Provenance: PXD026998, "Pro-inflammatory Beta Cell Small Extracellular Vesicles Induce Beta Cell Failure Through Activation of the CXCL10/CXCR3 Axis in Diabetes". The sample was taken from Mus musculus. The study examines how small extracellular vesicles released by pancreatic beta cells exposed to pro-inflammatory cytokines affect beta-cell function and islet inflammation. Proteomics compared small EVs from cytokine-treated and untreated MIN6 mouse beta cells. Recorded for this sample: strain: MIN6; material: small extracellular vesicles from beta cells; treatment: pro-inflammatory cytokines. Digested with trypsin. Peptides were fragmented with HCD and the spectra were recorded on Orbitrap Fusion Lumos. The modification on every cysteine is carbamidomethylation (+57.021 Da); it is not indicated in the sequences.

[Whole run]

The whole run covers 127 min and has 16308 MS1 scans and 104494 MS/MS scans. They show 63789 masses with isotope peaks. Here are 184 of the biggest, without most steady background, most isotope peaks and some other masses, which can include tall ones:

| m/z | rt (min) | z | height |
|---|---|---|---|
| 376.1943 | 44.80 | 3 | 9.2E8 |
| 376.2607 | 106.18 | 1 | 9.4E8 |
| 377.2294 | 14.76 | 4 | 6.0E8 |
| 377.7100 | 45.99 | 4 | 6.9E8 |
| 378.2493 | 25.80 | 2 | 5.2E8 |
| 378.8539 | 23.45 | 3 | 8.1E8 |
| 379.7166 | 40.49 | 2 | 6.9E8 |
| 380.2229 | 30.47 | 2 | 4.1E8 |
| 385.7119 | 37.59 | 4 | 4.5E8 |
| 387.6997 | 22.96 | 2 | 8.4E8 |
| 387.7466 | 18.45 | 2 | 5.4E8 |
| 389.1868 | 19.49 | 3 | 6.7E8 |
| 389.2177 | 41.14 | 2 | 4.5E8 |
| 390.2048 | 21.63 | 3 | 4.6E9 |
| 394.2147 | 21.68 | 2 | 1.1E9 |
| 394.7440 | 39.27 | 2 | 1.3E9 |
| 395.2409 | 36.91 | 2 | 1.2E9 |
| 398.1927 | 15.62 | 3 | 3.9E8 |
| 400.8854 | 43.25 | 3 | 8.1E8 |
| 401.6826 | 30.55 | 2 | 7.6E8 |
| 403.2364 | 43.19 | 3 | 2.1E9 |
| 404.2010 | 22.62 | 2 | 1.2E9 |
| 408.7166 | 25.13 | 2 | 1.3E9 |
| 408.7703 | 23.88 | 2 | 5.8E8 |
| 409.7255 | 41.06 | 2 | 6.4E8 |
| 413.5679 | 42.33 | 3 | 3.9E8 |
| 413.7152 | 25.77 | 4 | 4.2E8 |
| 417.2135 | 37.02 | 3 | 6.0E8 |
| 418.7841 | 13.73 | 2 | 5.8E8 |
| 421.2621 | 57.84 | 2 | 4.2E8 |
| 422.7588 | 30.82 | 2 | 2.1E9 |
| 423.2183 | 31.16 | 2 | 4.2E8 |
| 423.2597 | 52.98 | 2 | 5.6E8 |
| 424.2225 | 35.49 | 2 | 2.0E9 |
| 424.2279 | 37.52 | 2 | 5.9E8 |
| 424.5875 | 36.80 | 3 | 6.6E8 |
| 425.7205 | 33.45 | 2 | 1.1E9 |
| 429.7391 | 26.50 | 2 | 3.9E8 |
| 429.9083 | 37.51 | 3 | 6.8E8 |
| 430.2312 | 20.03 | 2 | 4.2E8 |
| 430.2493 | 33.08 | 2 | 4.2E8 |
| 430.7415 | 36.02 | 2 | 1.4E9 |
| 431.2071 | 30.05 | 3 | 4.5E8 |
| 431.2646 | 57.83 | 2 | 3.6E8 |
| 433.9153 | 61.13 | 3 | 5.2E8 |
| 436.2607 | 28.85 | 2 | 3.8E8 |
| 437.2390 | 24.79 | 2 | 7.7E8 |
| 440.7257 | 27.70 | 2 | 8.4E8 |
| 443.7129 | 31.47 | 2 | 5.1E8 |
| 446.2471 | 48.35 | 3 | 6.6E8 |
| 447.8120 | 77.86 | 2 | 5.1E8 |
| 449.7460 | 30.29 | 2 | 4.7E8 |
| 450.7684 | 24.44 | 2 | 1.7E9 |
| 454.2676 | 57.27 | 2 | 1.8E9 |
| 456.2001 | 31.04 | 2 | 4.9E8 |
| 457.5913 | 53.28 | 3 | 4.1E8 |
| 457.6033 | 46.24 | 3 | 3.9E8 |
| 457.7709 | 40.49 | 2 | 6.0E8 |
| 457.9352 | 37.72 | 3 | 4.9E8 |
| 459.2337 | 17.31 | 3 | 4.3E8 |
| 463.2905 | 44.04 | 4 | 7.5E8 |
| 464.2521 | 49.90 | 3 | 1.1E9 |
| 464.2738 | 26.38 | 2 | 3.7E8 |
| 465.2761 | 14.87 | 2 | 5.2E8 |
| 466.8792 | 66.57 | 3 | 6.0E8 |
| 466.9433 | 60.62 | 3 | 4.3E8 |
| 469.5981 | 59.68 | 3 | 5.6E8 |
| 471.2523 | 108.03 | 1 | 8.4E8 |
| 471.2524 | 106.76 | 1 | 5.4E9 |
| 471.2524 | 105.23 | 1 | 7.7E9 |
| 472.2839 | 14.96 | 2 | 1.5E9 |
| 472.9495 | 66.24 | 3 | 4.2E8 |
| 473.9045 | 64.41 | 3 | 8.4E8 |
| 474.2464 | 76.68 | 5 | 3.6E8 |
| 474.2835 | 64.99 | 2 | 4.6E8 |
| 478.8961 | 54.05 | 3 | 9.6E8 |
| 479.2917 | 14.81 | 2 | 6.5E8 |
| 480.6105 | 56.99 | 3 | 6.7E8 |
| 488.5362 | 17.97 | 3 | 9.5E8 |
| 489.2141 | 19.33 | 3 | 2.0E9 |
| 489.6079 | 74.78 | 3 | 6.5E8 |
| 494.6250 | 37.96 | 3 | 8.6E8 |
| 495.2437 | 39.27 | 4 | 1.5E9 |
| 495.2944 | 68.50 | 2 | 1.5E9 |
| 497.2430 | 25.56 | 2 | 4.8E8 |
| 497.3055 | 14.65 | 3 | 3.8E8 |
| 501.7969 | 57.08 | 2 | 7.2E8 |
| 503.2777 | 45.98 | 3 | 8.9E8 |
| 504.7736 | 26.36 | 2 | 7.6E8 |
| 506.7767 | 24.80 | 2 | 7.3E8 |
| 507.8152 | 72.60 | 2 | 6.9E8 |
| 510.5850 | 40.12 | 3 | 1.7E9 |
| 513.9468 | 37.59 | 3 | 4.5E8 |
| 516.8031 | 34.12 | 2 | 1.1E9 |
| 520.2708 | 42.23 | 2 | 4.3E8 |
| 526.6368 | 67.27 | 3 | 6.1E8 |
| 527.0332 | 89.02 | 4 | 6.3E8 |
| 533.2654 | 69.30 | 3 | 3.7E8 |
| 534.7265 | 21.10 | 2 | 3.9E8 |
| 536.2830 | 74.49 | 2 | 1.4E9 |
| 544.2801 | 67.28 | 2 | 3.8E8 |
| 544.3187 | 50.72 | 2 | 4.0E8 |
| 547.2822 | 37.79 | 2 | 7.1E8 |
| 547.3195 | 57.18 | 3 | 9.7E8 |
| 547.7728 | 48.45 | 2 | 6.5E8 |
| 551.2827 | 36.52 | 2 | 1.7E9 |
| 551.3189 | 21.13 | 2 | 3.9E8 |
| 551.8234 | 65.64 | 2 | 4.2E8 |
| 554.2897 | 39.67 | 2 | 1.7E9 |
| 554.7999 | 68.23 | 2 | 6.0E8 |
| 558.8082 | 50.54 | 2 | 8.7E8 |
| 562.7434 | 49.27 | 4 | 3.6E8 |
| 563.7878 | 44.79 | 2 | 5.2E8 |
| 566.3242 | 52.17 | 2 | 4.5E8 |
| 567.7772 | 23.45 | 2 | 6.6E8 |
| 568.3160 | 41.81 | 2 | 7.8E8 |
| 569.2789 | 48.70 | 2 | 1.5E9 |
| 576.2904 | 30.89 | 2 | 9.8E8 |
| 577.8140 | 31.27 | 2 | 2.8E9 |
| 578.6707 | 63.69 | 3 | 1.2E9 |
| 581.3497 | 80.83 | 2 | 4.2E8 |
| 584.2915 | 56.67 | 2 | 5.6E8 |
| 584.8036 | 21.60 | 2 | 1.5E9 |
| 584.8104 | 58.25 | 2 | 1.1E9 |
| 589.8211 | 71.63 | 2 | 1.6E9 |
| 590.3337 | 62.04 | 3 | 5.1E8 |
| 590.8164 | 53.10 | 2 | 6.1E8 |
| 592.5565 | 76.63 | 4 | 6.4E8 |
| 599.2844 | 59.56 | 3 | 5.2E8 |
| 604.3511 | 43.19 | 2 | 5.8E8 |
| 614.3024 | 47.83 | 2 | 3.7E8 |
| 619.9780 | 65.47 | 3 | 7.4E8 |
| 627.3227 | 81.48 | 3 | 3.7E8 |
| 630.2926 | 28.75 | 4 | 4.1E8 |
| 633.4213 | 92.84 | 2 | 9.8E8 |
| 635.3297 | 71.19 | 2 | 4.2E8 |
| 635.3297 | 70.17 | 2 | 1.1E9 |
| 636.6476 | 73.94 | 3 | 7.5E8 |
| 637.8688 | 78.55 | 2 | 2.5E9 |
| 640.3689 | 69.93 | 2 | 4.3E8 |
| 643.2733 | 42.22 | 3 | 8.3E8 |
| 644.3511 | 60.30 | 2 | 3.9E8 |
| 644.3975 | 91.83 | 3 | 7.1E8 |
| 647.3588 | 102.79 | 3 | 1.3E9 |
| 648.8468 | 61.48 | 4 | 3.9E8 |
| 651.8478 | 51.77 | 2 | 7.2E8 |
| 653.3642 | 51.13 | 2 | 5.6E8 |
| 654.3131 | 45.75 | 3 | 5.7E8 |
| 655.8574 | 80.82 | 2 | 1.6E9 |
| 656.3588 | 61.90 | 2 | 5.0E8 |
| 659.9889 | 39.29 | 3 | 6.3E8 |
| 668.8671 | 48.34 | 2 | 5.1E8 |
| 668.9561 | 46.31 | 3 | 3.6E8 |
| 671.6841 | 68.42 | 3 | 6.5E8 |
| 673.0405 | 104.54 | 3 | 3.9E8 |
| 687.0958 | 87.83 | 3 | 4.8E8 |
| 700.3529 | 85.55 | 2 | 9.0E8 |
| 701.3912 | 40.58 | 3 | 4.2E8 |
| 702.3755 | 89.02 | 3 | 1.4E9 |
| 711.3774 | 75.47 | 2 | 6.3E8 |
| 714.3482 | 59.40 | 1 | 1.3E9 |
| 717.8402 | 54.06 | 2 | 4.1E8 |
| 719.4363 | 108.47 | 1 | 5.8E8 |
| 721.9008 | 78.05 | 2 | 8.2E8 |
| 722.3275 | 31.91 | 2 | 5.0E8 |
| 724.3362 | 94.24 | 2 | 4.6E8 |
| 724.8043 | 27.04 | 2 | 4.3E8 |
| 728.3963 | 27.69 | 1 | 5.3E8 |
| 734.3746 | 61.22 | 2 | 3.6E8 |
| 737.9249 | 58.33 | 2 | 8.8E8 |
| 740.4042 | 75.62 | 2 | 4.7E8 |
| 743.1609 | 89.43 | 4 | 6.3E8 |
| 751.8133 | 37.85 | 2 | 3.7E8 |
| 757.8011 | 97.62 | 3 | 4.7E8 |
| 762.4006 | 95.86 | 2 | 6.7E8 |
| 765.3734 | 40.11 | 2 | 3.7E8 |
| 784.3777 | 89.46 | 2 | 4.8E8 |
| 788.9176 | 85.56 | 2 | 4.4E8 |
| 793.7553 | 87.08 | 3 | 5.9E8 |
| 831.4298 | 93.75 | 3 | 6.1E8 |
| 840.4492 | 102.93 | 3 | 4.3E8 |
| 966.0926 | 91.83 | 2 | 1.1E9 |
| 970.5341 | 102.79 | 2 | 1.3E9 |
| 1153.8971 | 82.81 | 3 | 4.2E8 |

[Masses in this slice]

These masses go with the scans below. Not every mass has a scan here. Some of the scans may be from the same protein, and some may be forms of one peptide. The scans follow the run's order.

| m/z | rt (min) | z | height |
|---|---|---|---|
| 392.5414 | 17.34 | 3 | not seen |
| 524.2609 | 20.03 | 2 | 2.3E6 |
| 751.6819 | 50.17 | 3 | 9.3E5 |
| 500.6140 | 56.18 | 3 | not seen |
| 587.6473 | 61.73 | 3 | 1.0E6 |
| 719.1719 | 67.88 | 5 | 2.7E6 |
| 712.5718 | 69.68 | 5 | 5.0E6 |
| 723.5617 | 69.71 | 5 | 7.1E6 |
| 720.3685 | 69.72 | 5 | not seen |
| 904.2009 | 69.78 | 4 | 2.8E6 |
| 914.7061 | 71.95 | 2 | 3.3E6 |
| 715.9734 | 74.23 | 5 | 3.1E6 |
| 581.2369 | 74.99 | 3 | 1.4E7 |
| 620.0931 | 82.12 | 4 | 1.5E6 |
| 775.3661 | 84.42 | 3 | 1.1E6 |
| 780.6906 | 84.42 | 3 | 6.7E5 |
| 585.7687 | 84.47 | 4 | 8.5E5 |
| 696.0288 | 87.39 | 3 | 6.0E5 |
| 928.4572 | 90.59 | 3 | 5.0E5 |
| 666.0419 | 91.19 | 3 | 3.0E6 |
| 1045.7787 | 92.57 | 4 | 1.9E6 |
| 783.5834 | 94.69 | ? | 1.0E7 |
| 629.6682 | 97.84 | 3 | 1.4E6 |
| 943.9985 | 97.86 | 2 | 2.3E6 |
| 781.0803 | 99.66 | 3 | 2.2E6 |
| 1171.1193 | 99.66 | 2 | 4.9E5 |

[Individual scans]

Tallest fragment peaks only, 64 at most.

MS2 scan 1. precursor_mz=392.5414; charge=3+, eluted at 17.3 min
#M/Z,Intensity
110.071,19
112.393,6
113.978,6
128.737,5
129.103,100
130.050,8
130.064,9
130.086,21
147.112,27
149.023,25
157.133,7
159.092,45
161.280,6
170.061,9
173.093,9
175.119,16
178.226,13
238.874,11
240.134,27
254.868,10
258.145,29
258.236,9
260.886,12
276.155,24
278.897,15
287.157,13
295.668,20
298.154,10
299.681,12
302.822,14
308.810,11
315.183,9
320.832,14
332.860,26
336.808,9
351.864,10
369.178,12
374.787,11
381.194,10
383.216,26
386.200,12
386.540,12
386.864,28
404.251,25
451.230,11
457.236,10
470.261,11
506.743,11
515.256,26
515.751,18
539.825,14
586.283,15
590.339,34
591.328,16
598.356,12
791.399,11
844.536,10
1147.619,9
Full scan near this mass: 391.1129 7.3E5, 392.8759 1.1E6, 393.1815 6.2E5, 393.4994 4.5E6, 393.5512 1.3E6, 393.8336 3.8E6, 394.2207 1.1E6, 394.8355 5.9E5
Putative peptide: KQEAEWKEK
P(correct): 99%
Source protein: Clathrin light chain A (Clta, O08585)
Peak labels:
- y(1)-H2O, 129.103
- immonium W, 159.092
- y(4), 590.339
- y(2)-H2O, 258.145
- prec-NH3³⁺, 386.864
- y(1), 147.112
- b(2)-NH3, 240.134
- b(8)²⁺, 515.256
- y(3), 404.251
- y(2), 276.155
- y(1)-NH3, 130.086
- y(4)²⁺, 295.668
- y(8)-NH3²⁺, 515.751
- b(5), 586.283
- y(4)-NH3²⁺, 287.157
- b(3), 386.200
- b(3)-NH3, 369.178
- prec-H2O³⁺, 386.540
- y(7)-H2O²⁺, 451.230
- b(8)-NH3²⁺, 506.743
- b(4), 457.236
- int WK, 315.183

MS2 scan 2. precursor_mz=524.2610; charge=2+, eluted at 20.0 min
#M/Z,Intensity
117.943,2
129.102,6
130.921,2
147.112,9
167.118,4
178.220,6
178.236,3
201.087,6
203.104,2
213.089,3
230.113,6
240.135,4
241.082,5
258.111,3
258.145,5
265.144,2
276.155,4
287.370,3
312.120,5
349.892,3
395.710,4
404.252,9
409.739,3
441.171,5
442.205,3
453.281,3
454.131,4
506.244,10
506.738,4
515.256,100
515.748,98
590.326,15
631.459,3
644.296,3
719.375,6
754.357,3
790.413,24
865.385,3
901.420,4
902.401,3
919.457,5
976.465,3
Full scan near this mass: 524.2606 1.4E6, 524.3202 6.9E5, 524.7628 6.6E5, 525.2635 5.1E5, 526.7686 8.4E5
Compared with scan 1, this peptide measures about 128.09 Da lighter. The peaks in common include that scan's y(1), y(2), y(3) and y(4). Moved by the same mass: that scan's b(3) to 258.111 (b(2) here).
Putative peptide: QEAEWKEK
P(correct): 99%
Source protein: Clathrin light chain A (Clta, O08585)
Peak labels:
- prec-H2O²⁺, 515.256
- prec-NH3²⁺, 515.748
- y(6), 790.413
- y(4), 590.326
- y(3), 404.252
- y(1), 147.112
- y(5), 719.375
- a(2), 230.113
- int EA, 201.087
- y(1)-H2O, 129.102
- b(3)-NH3, 312.120
- y(2)-H2O, 258.145
- y(7), 919.457
- b(2)-NH3, 241.082
- y(2), 276.155
- y(6)²⁺, 395.710
- b(7), 901.420
- b(2), 258.111
- b(6)-H2O, 754.357
- b(7)-H2O²⁺, 442.205

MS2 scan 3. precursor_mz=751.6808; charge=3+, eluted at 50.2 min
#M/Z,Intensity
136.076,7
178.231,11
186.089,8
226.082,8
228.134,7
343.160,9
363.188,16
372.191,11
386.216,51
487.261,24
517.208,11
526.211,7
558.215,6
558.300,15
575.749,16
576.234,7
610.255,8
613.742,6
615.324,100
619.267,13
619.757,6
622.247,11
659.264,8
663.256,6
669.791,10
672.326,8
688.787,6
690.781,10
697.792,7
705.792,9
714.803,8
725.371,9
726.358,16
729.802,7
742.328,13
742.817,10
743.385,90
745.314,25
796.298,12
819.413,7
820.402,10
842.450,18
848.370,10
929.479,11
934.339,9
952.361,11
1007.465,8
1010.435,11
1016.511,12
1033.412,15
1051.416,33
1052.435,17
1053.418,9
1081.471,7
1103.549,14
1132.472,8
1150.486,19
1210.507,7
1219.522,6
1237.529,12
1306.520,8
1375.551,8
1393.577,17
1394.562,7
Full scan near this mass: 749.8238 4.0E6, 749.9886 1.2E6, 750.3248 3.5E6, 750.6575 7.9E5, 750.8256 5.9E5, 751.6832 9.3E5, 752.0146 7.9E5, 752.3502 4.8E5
Putative peptide: GQGPCYDSSVVSSSVQGATPGGR
P(correct): 99%
Source protein: a variant or close relative of MLV-related proviral Env polyprotein (P10404)
Peak labels:
- y(7), 615.324
- y(8), 743.385
- y(4), 386.216
- b(10), 1051.416
- y(5), 487.261
- b(11), 1150.486
- y(9), 842.450
- b(14)-H2O, 1393.577
- y(8)-NH3, 726.358
- y(8)-H2O²⁺, 363.188
- b(10)-H2O, 1033.412
- y(6), 558.300
- y(12), 1103.549
- y(11), 1016.511
- b(12), 1237.529
- b(9), 952.361
- y(8)²⁺, 372.191
- y(10), 929.479
- b(9)-H2O, 934.339
- y(8)-H2O, 725.371
- b(3)-NH3, 226.082
- b(11)-H2O, 1132.472
- b(13)-H2O, 1306.520
- b(2), 186.089
- b(14)-NH3, 1394.562
- int VQ, 228.134
- immonium Y, 136.076
- b(12)-H2O, 1219.522
- b(6), 663.256

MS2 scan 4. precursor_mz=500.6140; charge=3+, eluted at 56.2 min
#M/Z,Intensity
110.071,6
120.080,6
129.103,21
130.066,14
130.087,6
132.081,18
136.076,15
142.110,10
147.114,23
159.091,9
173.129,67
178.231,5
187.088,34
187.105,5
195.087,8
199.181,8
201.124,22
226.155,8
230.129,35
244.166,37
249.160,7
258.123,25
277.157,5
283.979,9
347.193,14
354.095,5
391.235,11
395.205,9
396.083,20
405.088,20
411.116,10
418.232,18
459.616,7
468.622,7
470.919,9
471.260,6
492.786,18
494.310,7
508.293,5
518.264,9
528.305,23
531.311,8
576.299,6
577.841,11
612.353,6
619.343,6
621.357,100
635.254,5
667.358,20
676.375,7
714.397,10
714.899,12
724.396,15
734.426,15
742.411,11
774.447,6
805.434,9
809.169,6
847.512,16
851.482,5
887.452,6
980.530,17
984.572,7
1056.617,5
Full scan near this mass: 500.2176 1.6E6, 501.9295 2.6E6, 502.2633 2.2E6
Putative peptide: KEEKRPTEAVSPK via the M+1 peak
P(correct): 65%
Other contenders: other 35%
Source protein: Serine and arginine-rich splicing factor 11 (Srsf11, E9Q6E5), if the peptide is right
Peak labels:
- y(11)²⁺, 621.357
- y(2), 244.166
- y(1), 147.114
- y(1)-H2O, 129.103
- y(9)²⁺, 492.786
- b(8)-H2O, 980.530
- y(2)-H2O, 226.155
- b(10)-NH3²⁺, 576.299
- y(1)-NH3, 130.087
- b(7)-H2O, 851.482

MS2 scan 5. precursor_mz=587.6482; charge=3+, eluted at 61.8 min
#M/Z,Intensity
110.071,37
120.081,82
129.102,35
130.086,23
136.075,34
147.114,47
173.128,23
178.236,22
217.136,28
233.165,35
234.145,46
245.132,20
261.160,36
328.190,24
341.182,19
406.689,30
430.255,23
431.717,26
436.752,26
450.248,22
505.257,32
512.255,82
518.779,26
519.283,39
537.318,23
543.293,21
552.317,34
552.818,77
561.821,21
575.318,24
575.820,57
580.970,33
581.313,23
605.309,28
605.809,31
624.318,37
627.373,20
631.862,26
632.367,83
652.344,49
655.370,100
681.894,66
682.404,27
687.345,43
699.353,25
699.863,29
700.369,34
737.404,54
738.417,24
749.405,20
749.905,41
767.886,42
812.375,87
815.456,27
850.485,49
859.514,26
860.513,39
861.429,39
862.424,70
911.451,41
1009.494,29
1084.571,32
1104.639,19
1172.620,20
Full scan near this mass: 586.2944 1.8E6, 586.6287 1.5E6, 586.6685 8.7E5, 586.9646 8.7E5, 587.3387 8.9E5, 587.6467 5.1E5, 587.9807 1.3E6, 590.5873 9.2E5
Putative peptide: LLHEMILVCDAYRK
P(correct): 99%
Source protein: Coatomer subunit beta (Copb1, Q9JIF7)
Peak labels:
- y(6), 812.375
- y(12)³⁺, 512.255
- b(6), 737.404
- b(7), 850.485
- y(5), 652.344
- y(1), 147.114
- y(12)²⁺, 767.886
- y(7), 911.451
- immonium H, 110.071
- b(5), 624.318
- y(1)-H2O, 129.102
- immonium Y, 136.075
- y(6)²⁺, 406.689
- y(11)²⁺, 699.353
- y(4), 537.318
- y(1)-NH3, 130.086

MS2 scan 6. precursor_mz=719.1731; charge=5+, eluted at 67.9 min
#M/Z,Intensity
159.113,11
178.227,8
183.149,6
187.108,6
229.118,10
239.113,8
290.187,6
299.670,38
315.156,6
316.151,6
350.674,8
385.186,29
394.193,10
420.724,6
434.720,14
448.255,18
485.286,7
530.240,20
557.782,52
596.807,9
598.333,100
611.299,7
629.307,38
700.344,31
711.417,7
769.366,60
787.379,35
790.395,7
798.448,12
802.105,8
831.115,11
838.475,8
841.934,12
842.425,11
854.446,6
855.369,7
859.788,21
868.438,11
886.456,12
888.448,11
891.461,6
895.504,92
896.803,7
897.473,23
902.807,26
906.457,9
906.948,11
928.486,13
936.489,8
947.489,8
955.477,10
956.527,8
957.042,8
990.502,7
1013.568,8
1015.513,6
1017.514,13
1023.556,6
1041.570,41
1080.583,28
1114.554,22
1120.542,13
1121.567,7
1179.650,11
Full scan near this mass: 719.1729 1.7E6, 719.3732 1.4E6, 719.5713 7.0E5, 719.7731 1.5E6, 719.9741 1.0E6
Putative peptide: HTFSGVASVESSSGEAFHVGKTPIVGQPSIP(ox)GGPVR
P(correct): 40%
Other contenders: other 60%
Peak labels:
- y(6), 598.333
- y(9), 895.504
- b(8)-H2O, 769.366
- b(6), 629.307
- y(6)²⁺, 299.670
- b(8), 787.379
- b(7), 700.344
- b(8)-H2O²⁺, 385.186
- y(11), 1080.583
- y(27)³⁺, 902.807
- y(26)³⁺, 859.788
- b(5), 530.240
- y(9)²⁺, 448.255
- b(9)-H2O²⁺, 434.720
- b(9), 886.456
- y(8), 798.448
- y(12), 1179.650
- int SV-CO, 159.113
- b(9)-H2O, 868.438
- b(8)²⁺, 394.193
- int VE, 229.118
- y(17)²⁺, 838.475
- b(2), 239.113
- b(7)²⁺, 350.674
- y(5), 485.286
- b(6)-H2O, 611.299
- y(7), 711.417
- b(6)²⁺, 315.156
- y(10), 1023.556
- int SVE, 316.151
- int SV, 187.108

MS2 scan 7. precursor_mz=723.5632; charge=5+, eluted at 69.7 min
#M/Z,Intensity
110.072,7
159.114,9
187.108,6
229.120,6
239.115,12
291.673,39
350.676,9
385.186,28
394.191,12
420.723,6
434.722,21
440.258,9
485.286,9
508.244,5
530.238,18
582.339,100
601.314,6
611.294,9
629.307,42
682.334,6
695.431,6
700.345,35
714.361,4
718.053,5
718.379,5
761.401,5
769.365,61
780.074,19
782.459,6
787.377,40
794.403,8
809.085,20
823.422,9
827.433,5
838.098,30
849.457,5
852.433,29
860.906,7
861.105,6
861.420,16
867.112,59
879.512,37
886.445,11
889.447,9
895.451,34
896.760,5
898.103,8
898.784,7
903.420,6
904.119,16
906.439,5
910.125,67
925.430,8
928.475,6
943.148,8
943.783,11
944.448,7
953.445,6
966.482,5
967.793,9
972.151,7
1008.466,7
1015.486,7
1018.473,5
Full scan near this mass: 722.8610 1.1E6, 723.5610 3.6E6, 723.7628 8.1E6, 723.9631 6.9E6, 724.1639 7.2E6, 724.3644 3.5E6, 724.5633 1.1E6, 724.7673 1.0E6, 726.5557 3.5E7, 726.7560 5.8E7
Putative peptide: none found

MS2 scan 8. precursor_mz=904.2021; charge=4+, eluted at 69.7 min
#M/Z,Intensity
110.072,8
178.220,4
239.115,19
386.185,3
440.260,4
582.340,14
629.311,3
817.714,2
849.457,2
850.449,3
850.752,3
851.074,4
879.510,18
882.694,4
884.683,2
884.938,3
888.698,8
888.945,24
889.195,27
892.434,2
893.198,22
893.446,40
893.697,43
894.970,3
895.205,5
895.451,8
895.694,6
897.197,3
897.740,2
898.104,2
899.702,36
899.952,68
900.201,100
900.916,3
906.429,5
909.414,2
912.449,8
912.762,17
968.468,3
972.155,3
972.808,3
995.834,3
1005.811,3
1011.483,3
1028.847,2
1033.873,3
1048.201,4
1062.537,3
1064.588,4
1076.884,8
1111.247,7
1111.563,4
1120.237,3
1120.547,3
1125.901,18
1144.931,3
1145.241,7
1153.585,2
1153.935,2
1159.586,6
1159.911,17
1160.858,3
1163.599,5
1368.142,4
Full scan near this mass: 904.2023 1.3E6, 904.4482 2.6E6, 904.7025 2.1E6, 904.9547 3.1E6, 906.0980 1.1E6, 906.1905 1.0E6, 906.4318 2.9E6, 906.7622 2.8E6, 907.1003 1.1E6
Putative peptide: none found

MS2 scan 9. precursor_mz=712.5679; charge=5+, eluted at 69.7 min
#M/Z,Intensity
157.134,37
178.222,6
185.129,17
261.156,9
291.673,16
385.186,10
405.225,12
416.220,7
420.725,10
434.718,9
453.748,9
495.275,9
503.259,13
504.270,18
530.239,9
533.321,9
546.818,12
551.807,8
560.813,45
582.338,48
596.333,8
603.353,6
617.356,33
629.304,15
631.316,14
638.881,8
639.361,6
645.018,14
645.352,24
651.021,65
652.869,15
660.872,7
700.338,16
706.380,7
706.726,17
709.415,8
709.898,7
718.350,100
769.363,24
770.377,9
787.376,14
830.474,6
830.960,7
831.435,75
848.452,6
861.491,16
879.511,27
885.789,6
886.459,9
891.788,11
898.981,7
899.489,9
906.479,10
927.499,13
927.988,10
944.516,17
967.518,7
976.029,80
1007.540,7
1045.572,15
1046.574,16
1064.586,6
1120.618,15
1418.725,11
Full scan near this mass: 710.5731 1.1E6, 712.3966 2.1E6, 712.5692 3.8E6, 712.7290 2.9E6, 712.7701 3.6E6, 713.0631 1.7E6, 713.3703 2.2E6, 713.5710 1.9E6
Putative peptide: not identified

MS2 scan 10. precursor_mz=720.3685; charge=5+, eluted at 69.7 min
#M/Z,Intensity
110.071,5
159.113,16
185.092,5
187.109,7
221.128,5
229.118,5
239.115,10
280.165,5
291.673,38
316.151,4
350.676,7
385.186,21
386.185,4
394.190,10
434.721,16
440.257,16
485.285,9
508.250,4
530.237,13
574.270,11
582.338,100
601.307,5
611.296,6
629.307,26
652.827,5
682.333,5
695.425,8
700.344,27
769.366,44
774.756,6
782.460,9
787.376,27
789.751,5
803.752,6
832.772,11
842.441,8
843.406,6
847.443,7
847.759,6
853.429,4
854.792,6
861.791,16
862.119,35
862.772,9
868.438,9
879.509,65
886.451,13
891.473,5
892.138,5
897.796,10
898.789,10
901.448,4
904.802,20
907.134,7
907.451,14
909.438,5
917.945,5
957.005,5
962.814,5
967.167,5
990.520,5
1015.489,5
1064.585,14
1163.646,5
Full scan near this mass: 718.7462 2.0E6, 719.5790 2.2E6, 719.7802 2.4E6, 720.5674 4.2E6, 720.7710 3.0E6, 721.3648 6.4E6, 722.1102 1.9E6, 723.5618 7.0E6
Putative peptide: HTFSGVASVESSSGEAFHVGKTPIVGQPSIPGGPVR with a sodium ion in place of a proton (+21.982 Da) (unlocalised)
P(correct): 90%
Peak labels:
- y(6), 582.338
- y(9), 879.509
- b(8)-H2O, 769.366
- y(6)²⁺, 291.673
- y(26)³⁺ 13C, 862.119
- b(8), 787.376
- b(7), 700.344
- b(6), 629.307
- b(8)-H2O²⁺, 385.186
- y(27)³⁺, 904.802
- b(9)-H2O²⁺, 434.721
- y(9)²⁺, 440.257
- y(26)³⁺, 861.791
- int SV-CO, 159.113
- y(11), 1064.585
- b(9), 886.451
- b(5), 530.237
- y(25)³⁺, 832.772
- b(8)²⁺, 394.190
- b(2), 239.115
- y(8), 782.460
- b(9)-H2O, 868.438
- y(5), 485.285
- y(7), 695.425
- b(7)²⁺, 350.676
- int SV, 187.109
- y(24)³⁺, 803.752
- y(23)³⁺, 774.756
- b(6)-H2O, 611.296
- b(10), 1015.489
- b(7)-H2O, 682.333
- immonium H, 110.071
- y(12), 1163.646
- int VE, 229.118
- y(30)³⁺, 990.520
- int PS, 185.092
- b(3), 386.185
- b(10)²⁺, 508.250
- int SVE, 316.151

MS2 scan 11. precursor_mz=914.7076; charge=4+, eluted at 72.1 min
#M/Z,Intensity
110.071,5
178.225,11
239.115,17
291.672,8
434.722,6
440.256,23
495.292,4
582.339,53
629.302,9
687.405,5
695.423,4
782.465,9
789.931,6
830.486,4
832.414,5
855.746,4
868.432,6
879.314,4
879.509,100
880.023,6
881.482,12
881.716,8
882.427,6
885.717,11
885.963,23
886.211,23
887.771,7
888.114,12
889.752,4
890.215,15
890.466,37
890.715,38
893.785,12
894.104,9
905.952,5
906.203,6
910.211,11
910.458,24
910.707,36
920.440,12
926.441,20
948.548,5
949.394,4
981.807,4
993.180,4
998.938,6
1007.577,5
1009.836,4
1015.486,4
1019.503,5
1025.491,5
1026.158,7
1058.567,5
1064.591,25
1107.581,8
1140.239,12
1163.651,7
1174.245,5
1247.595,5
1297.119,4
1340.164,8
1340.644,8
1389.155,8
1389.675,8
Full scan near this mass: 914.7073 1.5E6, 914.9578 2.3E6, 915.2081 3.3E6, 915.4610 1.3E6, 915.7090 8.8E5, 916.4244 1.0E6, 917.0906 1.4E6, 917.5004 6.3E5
Relative to scan 10, this peptide measures about 58.00 Da heavier. The peaks in common include that scan's y(6), y(6)²⁺, y(7), y(8), y(9), y(9)²⁺, y(11) and y(12). Shifted by that mass, divided by the ion's charge: scan 10's y(30)³⁺ to 1009.836.
Putative peptide: HTFSGVAS(ph)VESSSGEAFHVGKTPIVGQPSIPGGPVR
P(correct): 60%
Other contenders: HTFS(ph)GVASVESSSGEAFHVGKTPIVGQPSIPGGPVR 10%; other 30%
Positional isomers that this scan does not fully resolve.
Peak labels, assuming the first:
- y(9), 879.509
- y(6), 582.339
- prec-H3PO4⁴⁺ 13C2, 890.715
- prec-H3PO4⁴⁺ 13C, 890.466
- prec-NH3⁴⁺ 13C, 910.707
- y(11), 1064.591
- prec-NH3⁴⁺, 910.458
- y(9)²⁺, 440.256
- b(27)³⁺, 926.441
- b(2), 239.115
- prec-H3PO4⁴⁺, 890.215
- prec-H2O⁴⁺, 910.211
- y(8), 782.465
- b(6), 629.302
- y(6)²⁺, 291.672
- b(27)²⁺, 1389.155
- b(27)-H3PO4²⁺, 1340.164
- y(12), 1163.651
- b(19)²⁺, 998.938
- y(18)²⁺, 880.023
- b(9)-H3PO4, 868.432
- b(9)-H3PO4²⁺, 434.722
- immonium H, 110.071
- y(14)²⁺, 687.405
- y(19)²⁺, 948.548
- y(10), 1007.577
- b(30)³⁺, 1025.491
- y(17)²⁺, 830.486
- b(18)²⁺, 949.394
- y(30)³⁺, 1009.836
- y(10)-H2O²⁺, 495.292
- y(7), 695.423

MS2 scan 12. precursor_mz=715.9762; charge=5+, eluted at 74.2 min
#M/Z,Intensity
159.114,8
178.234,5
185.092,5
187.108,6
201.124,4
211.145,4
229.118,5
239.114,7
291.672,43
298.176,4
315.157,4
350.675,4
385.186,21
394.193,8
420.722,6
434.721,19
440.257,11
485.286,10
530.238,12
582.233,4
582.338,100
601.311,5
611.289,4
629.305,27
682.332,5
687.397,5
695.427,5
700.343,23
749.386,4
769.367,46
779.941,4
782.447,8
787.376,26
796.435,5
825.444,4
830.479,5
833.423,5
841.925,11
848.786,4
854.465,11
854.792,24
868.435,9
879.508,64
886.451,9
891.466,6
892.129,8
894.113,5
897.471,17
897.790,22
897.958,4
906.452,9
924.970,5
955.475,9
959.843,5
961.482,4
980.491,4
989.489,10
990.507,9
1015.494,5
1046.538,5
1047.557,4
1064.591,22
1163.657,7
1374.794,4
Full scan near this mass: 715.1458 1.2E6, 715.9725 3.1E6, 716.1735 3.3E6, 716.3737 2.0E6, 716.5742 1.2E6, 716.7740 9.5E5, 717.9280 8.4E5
Compared with scan 10, the neutral mass is about 21.96 Da lighter. The peaks in common include that scan's y(6), y(6)²⁺, y(7), y(8), y(9), y(9)²⁺, y(11) and y(12). Moved by the same mass, divided by the ion's charge: that scan's y(24)³⁺ to 796.435, y(25)³⁺ to 825.444, y(26)³⁺ to 854.465, y(27)³⁺ to 897.471.
Putative peptide: HTFSGVASVESSSGEAFHVGKTPIVGQPSIPGGPVR
P(correct): 99%
Peak labels:
- y(6), 582.338
- y(9), 879.508
- b(8)-H2O, 769.367
- y(6)²⁺, 291.672
- b(6), 629.305
- b(8), 787.376
- y(26)³⁺ 13C, 854.792
- b(7), 700.343
- y(11), 1064.591
- b(8)-H2O²⁺, 385.186
- b(9)-H2O²⁺, 434.721
- y(27)³⁺, 897.471
- b(5), 530.238
- y(9)²⁺, 440.257
- y(26)³⁺, 854.465
- y(5), 485.286
- b(9)-H2O, 868.435
- b(9), 886.451
- b(8)²⁺, 394.193
- y(8), 782.447
- int SV-CO, 159.114
- y(12), 1163.657
- b(2), 239.114
- int SV, 187.108
- y(17)²⁺, 830.479
- y(24)³⁺, 796.435
- int VE, 229.118
- int PS, 185.092
- y(14)²⁺, 687.397
- a(6), 601.311
- b(7)-H2O, 682.332
- y(7), 695.427
- b(10), 1015.494
- b(6)²⁺, 315.157
- int PSI, 298.176
- y(11)-NH3, 1047.557
- int SI, 201.124
- int PI, 211.145
- b(6)-H2O, 611.289
- b(7)²⁺, 350.675
- y(25)³⁺, 825.444

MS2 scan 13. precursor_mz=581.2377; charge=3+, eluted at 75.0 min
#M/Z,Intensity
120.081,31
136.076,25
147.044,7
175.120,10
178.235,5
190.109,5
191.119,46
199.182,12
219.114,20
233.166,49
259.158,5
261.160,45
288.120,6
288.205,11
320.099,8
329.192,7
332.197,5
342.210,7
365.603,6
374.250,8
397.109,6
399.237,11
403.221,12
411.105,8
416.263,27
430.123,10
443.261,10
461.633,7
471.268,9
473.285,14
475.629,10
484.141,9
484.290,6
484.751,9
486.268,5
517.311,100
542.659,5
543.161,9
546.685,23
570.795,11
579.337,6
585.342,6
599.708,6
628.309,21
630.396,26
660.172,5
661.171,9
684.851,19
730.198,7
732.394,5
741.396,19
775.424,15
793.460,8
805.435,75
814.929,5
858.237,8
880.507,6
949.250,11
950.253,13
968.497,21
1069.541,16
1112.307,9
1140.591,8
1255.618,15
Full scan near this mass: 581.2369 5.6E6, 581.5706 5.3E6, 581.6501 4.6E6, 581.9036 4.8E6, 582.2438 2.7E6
Putative peptide: AFLDCCEYITQLR with an iron(III) ion in place of three protons (+52.911 Da) (unlocalised)
P(correct): 90%
Peak labels:
- y(4), 517.311
- a(2), 191.119
- immonium F, 120.081
- y(3), 416.263
- y(5), 630.396
- immonium Y, 136.076
- b(2), 219.114
- y(2), 288.205
- y(3)-NH3, 399.237
- b(7), 949.250
- y(1), 175.120
- b(8), 1112.307
- y(6), 793.460
- y(4)²⁺, 259.158
- b(5), 660.172
- b(3), 332.197

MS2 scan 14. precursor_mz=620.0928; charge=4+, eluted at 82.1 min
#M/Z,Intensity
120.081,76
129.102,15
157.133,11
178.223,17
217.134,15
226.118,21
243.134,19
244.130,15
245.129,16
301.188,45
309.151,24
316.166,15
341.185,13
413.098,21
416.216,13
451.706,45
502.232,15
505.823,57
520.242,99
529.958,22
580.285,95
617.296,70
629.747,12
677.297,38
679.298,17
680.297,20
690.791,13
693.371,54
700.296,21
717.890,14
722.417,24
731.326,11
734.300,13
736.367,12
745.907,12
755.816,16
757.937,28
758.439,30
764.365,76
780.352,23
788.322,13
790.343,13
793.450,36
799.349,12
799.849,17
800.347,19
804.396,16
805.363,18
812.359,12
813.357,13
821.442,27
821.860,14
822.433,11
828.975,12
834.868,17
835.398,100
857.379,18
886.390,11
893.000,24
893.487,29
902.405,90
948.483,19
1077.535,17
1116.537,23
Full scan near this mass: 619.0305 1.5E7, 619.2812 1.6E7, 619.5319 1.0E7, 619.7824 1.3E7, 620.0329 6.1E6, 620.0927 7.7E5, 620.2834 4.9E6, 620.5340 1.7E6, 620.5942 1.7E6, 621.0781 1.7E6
Putative peptide: RLLEFNQGKLPFAAAQIGNSFR
P(correct): 90%
Source protein: Glycine--tRNA ligase (Gars1, Q9CZD3)
Peak labels:
- y(5), 580.285
- immonium F, 120.081
- y(6), 693.371
- b(14)²⁺, 793.450
- b(13)²⁺ 13C, 758.439
- b(13)²⁺, 757.937
- y(7), 821.442
- b(16)²⁺, 893.000
- b(12)²⁺, 722.417
- y(7)-NH3, 804.396
- int PFA, 316.166
- b(15)²⁺, 828.975

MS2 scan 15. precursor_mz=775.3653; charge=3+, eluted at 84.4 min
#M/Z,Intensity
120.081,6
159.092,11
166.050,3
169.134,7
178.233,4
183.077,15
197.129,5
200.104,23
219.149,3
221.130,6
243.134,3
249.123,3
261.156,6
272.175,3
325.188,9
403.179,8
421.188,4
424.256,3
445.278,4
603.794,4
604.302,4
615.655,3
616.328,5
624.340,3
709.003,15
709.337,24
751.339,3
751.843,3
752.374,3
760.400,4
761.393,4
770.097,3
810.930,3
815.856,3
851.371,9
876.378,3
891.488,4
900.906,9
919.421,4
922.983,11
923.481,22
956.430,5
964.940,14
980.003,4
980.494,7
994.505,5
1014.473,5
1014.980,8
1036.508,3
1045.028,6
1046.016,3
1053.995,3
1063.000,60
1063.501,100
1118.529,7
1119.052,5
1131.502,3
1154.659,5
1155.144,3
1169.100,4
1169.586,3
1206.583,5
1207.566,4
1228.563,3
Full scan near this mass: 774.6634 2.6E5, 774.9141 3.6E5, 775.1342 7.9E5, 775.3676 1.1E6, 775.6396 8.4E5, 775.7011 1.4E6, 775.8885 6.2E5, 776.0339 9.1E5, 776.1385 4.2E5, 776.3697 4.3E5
Putative peptide: AQPVQVAEGSEPDSFWEALGGK plus a sodium ion in place of a proton (+21.982 Da), site not determined
P(correct): 90%
Peak labels:
- y(20)²⁺ 13C, 1063.501
- y(20)²⁺, 1063.000
- y(20)³⁺ 13C, 709.337
- b(2), 200.104
- y(20)³⁺, 709.003
- b(2)-NH3, 183.077
- y(18)²⁺, 964.940
- immonium W, 159.092
- y(16)²⁺, 851.371
- int QPV, 325.188
- y(17)²⁺, 900.906
- int SFW-H2O, 403.179
- y(19)²⁺ 13C, 1014.980
- immonium F, 120.081
- y(3), 261.156
- y(19)²⁺, 1014.473
- y(9), 994.505
- y(18)-NH3²⁺, 956.430
- y(11), 1206.583
- y(11)²⁺, 603.794
- y(5), 445.278
- y(7), 760.400
- int SFW, 421.188
- y(15)²⁺, 815.856
- y(20)-H2O²⁺, 1053.995
- y(14)²⁺ 13C, 751.843
- int PVQV, 424.256
- y(14)²⁺, 751.339
- int PVQVAE, 624.340

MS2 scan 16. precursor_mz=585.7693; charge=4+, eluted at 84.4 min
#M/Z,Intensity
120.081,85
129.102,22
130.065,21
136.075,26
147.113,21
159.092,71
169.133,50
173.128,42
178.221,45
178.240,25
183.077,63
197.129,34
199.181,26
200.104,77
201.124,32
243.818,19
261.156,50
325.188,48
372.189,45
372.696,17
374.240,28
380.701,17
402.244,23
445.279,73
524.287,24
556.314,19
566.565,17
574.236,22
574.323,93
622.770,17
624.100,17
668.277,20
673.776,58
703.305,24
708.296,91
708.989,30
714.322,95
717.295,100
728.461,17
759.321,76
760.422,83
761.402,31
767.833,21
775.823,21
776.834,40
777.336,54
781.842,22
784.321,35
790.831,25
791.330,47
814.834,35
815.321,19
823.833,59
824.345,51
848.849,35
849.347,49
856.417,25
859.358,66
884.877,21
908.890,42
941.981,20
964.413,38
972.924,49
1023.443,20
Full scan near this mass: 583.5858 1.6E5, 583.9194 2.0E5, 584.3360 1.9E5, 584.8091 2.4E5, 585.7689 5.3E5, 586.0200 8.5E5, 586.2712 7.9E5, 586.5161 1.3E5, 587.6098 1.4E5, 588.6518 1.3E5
Against scan 15, the neutral mass is about 15.97 Da heavier. Shared peaks include that scan's b(2), y(3) and y(5). Moved by the same mass, divided by the ion's charge: that scan's y(14)²⁺ to 759.321, y(15)²⁺ to 823.833, y(16)²⁺ to 859.358, y(17)²⁺ to 908.890, y(18)²⁺ to 972.924.
Putative peptide: AQPVQVAEGSEPDSFWEALGGK plus a calcium ion in place of two protons (+37.947 Da), site not determined
P(correct): 90%
Peak labels:
- y(6), 574.323
- immonium F, 120.081
- b(2), 200.104
- y(14)²⁺, 759.321
- y(5), 445.279
- immonium W, 159.092
- y(16)²⁺, 859.358
- b(2)-NH3, 183.077
- y(15)²⁺, 823.833
- int PV-CO, 169.133
- y(3), 261.156
- y(18)²⁺, 972.924
- int QPV, 325.188
- y(7)-NH3²⁺, 372.189
- y(17)²⁺, 908.890
- y(18)-NH3²⁺, 964.413
- y(15)-H2O²⁺, 814.834
- int PV, 197.129
- y(4), 374.240
- b(5), 524.287
- y(1)-H2O, 129.102
- y(10)²⁺, 574.236
- y(1), 147.113
- y(15)-NH3²⁺, 815.321
- y(6)-H2O, 556.314
- y(11)²⁺, 622.770
- y(7)²⁺, 380.701

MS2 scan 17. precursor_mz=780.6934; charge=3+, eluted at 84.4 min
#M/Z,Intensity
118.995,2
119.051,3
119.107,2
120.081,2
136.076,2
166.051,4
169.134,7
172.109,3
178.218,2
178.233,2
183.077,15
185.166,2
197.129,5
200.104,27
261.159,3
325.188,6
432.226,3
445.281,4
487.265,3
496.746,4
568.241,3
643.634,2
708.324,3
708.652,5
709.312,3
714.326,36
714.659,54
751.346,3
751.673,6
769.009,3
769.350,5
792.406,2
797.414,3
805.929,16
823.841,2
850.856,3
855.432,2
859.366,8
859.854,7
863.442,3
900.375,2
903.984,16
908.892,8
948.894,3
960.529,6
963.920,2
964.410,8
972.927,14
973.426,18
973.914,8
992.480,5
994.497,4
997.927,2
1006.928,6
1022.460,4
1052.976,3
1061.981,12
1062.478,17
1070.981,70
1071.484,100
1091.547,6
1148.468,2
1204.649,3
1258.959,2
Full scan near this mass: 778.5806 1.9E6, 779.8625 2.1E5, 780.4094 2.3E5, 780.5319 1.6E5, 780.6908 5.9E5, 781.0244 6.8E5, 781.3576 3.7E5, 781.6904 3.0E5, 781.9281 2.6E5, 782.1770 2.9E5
Putative peptide: AQPVQVAEGSEPDSFWEALGGK plus a potassium ion in place of a proton (+37.956 Da), site not determined
P(correct): 40%
Other contenders: other 60%
Peak labels:
- y(20)²⁺ 13C, 1071.484
- y(20)²⁺, 1070.981
- y(20)³⁺ 13C, 714.659
- y(20)³⁺, 714.326
- b(2), 200.104
- y(18)²⁺ 13C, 973.426
- y(20)-NH3²⁺, 1062.478
- b(2)-NH3, 183.077
- y(18)²⁺, 972.927
- y(20)-H2O²⁺, 1061.981
- y(16)²⁺, 859.366
- y(18)-NH3²⁺, 964.410
- y(17)²⁺, 908.892
- int QPV, 325.188
- y(19)²⁺, 1022.460
- y(9), 994.497
- y(5), 445.281
- y(16)-NH3²⁺, 850.856
- y(3), 261.159
- a(2), 172.109
- y(18)-H2O²⁺, 963.920
- y(17)-NH3²⁺, 900.375
- y(15)²⁺, 823.841
- immonium F, 120.081

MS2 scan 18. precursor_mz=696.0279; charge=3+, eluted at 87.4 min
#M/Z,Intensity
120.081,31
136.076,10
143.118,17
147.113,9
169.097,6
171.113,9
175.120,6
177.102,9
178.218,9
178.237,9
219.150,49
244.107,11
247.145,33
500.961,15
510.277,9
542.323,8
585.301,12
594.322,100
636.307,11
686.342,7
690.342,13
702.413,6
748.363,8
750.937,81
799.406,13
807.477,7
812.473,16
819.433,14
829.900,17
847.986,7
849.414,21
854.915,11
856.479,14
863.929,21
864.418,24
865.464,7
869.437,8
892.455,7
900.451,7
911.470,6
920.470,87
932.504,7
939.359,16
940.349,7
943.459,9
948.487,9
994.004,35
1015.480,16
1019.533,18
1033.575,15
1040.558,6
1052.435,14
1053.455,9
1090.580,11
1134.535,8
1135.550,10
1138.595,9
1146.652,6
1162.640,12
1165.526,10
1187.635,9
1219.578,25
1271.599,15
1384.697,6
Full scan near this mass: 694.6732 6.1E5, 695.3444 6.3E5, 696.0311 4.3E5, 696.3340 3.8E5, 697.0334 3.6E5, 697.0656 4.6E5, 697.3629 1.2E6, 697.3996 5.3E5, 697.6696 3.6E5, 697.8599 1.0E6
Putative peptide: VFLENVIHDAVTYTEHAK
P(correct): 75%
Other contenders: other 25%
Peak labels:
- y(16)²⁺, 920.470
- a(2), 219.150
- y(17)²⁺, 994.004
- b(2), 247.145
- immonium F, 120.081
- y(15)²⁺, 863.929
- y(7), 849.414
- int AV-CO, 143.118
- y(11), 1271.599
- y(14)²⁺, 799.406
- y(5), 585.301
- y(11)²⁺, 636.307
- y(15)-H2O²⁺, 854.915
- immonium Y, 136.076
- b(10), 1138.595
- y(8), 948.487
- y(1), 147.113
- int AV, 171.113
- y(6), 748.363
- y(10), 1134.535
- y(12), 1384.697
- y(16)-H2O²⁺, 911.470

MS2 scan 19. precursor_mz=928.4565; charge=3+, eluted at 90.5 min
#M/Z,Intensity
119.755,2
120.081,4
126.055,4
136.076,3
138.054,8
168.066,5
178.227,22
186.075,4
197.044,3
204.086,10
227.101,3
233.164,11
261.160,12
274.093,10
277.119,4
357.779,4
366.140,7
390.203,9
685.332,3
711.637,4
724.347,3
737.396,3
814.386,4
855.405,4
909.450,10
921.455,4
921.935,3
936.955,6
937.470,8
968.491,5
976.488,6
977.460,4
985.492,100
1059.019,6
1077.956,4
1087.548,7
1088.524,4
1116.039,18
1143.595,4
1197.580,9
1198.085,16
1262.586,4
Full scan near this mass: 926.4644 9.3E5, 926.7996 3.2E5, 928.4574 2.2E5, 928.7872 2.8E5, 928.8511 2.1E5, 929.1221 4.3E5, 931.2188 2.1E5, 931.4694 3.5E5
Putative peptide: LFEYGGFPPESNYLFLGDYVDRGK
P(correct): 90%
Source protein: Serine/threonine-protein phosphatase PP1-gamma catalytic subunit (Ppp1cc, P63087) (or a close relative)
Peak labels:
- y(17)²⁺, 985.492
- y(20)²⁺, 1116.039
- y(21)²⁺ 13C, 1198.085
- b(2), 261.160
- a(2), 233.164
- y(8), 909.450
- b(3), 390.203
- y(21)²⁺, 1197.580
- y(19)²⁺, 1087.548
- y(18)²⁺, 1059.019
- y(16)²⁺, 936.955
- y(17)-H2O²⁺, 976.488
- b(7), 814.386
- immonium F, 120.081
- int FE, 277.119
- y(6), 737.396
- immonium Y, 136.076
- int PE, 227.101

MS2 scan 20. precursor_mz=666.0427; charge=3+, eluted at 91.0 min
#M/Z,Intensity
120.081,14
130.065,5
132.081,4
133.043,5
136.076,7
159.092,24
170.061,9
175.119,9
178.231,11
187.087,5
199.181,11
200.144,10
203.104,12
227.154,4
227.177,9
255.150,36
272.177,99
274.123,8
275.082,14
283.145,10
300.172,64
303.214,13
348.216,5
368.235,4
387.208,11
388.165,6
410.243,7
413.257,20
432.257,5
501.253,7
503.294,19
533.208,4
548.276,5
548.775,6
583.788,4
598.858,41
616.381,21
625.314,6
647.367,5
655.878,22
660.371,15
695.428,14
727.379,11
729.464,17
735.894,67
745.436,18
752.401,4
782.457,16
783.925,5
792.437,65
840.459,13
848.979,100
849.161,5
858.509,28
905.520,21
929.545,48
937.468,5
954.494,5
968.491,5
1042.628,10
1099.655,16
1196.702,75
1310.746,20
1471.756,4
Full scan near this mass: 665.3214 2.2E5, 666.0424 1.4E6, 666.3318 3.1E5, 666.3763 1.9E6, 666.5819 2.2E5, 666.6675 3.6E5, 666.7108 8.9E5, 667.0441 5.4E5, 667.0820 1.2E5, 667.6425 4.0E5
Putative peptide: WLLLCNPGLADLIAEKIG
P(correct): 90%
Source protein: Glycogen phosphorylase, liver form (Pygl, Q9ET01)
Peak labels:
- y(16)²⁺, 848.979
- a(2), 272.177
- y(12), 1196.702
- y(14)²⁺, 735.894
- y(15)²⁺, 792.437
- b(2), 300.172
- y(9), 929.545
- y(12)²⁺, 598.858
- y(8), 858.509
- immonium W, 159.092
- y(13)²⁺, 655.878
- y(17)²⁺, 905.520
- b(3), 413.257
- y(13), 1310.746
- y(11), 1099.655
- prec-NH3³⁺, 660.371
- int CN, 275.082
- y(16)-NH3²⁺, 840.459
- y(14)-NH3²⁺, 727.379
- int LLC, 387.208
- int LL-CO, 199.181
- y(10), 1042.628
- int LL, 227.177
- int LLCN, 501.253
- y(15)-NH3²⁺, 783.925
- b(8)-NH3, 937.468
- b(8), 954.494
- y(13)-NH3²⁺, 647.367
- immonium C(cam), 133.043

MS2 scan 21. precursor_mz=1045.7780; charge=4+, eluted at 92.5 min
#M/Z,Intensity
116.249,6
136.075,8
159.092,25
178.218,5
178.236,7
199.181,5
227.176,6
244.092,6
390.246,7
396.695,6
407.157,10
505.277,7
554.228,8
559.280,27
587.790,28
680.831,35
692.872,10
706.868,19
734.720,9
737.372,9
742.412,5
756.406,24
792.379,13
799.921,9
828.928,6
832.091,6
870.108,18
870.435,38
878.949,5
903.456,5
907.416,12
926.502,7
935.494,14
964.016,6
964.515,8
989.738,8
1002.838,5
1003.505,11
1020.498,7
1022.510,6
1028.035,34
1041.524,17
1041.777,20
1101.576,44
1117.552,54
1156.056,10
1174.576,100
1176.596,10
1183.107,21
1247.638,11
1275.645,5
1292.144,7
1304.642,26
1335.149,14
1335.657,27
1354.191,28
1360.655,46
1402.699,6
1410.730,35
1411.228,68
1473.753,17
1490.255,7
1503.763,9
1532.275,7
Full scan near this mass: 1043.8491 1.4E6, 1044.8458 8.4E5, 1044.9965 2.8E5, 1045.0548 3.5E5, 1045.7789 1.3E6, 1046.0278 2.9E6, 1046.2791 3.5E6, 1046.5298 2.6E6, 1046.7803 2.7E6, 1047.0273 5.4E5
Putative peptide: LLLQNTDRFSSHVSGTLGQFYQDVLWGPLDTADDSKR
P(correct): 99%
Peak labels:
- y(11), 1174.576
- b(25)²⁺ 13C, 1411.228
- y(10), 1117.552
- y(12), 1360.655
- b(20)²⁺, 1101.576
- b(16)-NH3²⁺, 870.435
- y(12)²⁺, 680.831
- b(25)²⁺, 1410.730
- b(19)²⁺, 1028.035
- y(11)²⁺, 587.790
- b(24)²⁺, 1354.191
- y(10)²⁺, 559.280
- y(24)²⁺ 13C, 1335.657
- b(23)²⁺, 1304.642
- immonium W, 159.092
- b(13)²⁺, 756.406
- b(21)²⁺, 1183.107
- prec-NH3⁴⁺ 13C, 1041.777
- b(12)²⁺, 706.868
- b(23)³⁺, 870.108
- prec-NH3⁴⁺, 1041.524
- y(13), 1473.753
- b(17)²⁺, 935.494
- y(24)²⁺, 1335.149
- y(7), 792.379
- y(8), 907.416
- int YQD, 407.157
- y(20)²⁺, 1156.056
- b(14)²⁺, 799.921
- y(13)²⁺, 737.372
- b(26)²⁺, 1503.763
- b(20)³⁺, 734.720
- b(18)²⁺ 13C, 964.515
- immonium Y, 136.075
- int FYQD, 554.228
- b(27)²⁺, 1532.275
- y(3), 390.246
- y(4), 505.277
- b(17)-H2O²⁺, 926.502
- y(9), 1020.498
- y(7)²⁺, 396.695
- int QD, 244.092
- b(18)²⁺, 964.016
- b(2), 227.176
- a(2), 199.181
- b(26)³⁺, 1002.838
- b(16)²⁺, 878.949

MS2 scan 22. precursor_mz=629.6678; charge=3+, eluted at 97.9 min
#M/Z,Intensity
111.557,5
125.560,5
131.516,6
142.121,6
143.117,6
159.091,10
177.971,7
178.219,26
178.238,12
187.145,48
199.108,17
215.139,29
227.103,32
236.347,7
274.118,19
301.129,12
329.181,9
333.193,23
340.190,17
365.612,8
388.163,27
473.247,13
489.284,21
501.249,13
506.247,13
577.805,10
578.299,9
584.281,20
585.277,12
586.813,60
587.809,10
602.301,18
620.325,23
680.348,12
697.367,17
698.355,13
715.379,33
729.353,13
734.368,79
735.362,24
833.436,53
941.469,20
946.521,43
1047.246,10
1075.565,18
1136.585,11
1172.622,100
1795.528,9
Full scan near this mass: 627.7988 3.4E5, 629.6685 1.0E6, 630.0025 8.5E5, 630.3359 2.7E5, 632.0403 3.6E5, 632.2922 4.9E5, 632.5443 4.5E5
Putative peptide: TLSWNIPELVNMGVWK
P(correct): 99%
Peak labels:
- y(10), 1172.622
- y(6), 734.368
- y(10)²⁺, 586.813
- y(7), 833.436
- a(2), 187.145
- y(8), 946.521
- b(6), 715.379
- int PE, 227.103
- b(2), 215.139
- int SWN, 388.163
- y(2), 333.193
- y(5), 620.325
- y(4), 489.284
- b(5)-H2O, 584.281
- b(8), 941.469
- int SW, 274.118
- b(5), 602.301
- y(9), 1075.565
- b(6)-H2O, 697.367
- int PE-CO, 199.108
- int IPE, 340.190
- b(6)-NH3, 698.355
- int LSWN, 501.249
- int WN, 301.129
- immonium W, 159.091
- y(10)-H2O²⁺, 577.805
- y(10)-NH3²⁺, 578.299

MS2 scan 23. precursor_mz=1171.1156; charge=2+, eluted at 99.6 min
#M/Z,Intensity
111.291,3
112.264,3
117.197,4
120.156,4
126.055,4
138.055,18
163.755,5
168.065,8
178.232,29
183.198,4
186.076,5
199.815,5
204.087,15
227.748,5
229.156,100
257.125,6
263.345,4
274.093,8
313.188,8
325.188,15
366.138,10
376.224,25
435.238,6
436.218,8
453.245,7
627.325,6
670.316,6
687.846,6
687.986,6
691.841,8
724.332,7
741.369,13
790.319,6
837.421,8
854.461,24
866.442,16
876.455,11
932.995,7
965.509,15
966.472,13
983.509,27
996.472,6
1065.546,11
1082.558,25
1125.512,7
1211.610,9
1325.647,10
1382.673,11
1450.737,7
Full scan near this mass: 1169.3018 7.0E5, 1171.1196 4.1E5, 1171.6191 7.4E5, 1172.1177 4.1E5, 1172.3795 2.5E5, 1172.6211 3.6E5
Putative peptide: IAQWQNLEVENGLQQLTFPL
P(correct): 99%
Peak labels:
- y(2), 229.156
- b(9), 1082.558
- y(3), 376.224
- b(7), 854.461
- b(8)-NH3, 966.472
- b(6), 741.369
- b(12), 1382.673
- b(9)-NH3, 1065.546
- b(11), 1325.647
- b(10), 1211.610
- b(7)-NH3, 837.421
- b(3), 313.188
- int QQ, 257.125
- b(5), 627.325

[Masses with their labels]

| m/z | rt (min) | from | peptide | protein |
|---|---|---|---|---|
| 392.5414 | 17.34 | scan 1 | KQEAEWKEK | Clta |
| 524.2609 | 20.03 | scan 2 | QEAEWKEK | Clta |
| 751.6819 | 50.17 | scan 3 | GQGPCYDSSVVSSSVQGATPGGR | a variant or close relative of MLV-related proviral Env polyprotein (P10404) |
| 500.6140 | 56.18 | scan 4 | KEEKRPTEAVSPK via the M+1 peak (uncertain) | Srsf11, if the peptide is right |
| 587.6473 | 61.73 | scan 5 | LLHEMILVCDAYRK | Copb1 |
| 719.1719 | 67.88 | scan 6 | HTFSGVASVESSSGEAFHVGKTPIVGQPSIP(ox)GGPVR (only a guess) | - |
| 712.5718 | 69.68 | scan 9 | unknown | - |
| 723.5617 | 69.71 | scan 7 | unknown | - |
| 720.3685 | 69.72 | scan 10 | HTFSGVASVESSSGEAFHVGKTPIVGQPSIPGGPVR + a sodium ion in place of a proton (+21.982 Da) (site open) | - |
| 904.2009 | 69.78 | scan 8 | unknown | - |
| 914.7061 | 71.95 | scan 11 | HTFSGVAS(ph)VESSSGEAFHVGKTPIVGQPSIPGGPVR (uncertain) | - |
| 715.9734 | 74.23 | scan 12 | HTFSGVASVESSSGEAFHVGKTPIVGQPSIPGGPVR | - |
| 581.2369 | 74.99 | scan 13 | AFLDCCEYITQLR and an iron(III) ion in place of three protons (+52.911 Da), position not fixed by the fragments | - |
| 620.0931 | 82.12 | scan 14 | RLLEFNQGKLPFAAAQIGNSFR | Gars1 |
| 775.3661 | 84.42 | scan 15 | AQPVQVAEGSEPDSFWEALGGK plus a sodium ion in place of a proton (+21.982 Da), site not determined | - |
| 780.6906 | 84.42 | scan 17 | AQPVQVAEGSEPDSFWEALGGK with a potassium ion in place of a proton (+37.956 Da) (unlocalised) (only a guess) | - |
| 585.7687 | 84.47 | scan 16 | AQPVQVAEGSEPDSFWEALGGK, carrying a calcium ion in place of two protons (+37.947 Da) at an undetermined site | - |
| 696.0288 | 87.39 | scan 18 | VFLENVIHDAVTYTEHAK (uncertain) | - |
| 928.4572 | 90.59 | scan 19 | LFEYGGFPPESNYLFLGDYVDRGK | Ppp1cc (or a close relative) |
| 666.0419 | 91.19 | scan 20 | WLLLCNPGLADLIAEKIG | Pygl |
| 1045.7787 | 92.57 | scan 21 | LLLQNTDRFSSHVSGTLGQFYQDVLWGPLDTADDSKR | - |
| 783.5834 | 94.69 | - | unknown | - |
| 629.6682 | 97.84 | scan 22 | TLSWNIPELVNMGVWK | - |
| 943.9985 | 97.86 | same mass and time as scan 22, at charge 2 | TLSWNIPELVNMGVWK | - |
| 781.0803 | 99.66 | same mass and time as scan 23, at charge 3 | IAQWQNLEVENGLQQLTFPL | - |
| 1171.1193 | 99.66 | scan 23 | IAQWQNLEVENGLQQLTFPL | - |

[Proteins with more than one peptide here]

- Scans 1 and 2: 2 peptides of Clathrin light chain A (Clta, O08585). These scans cover residues 129-137 of its 235 residues.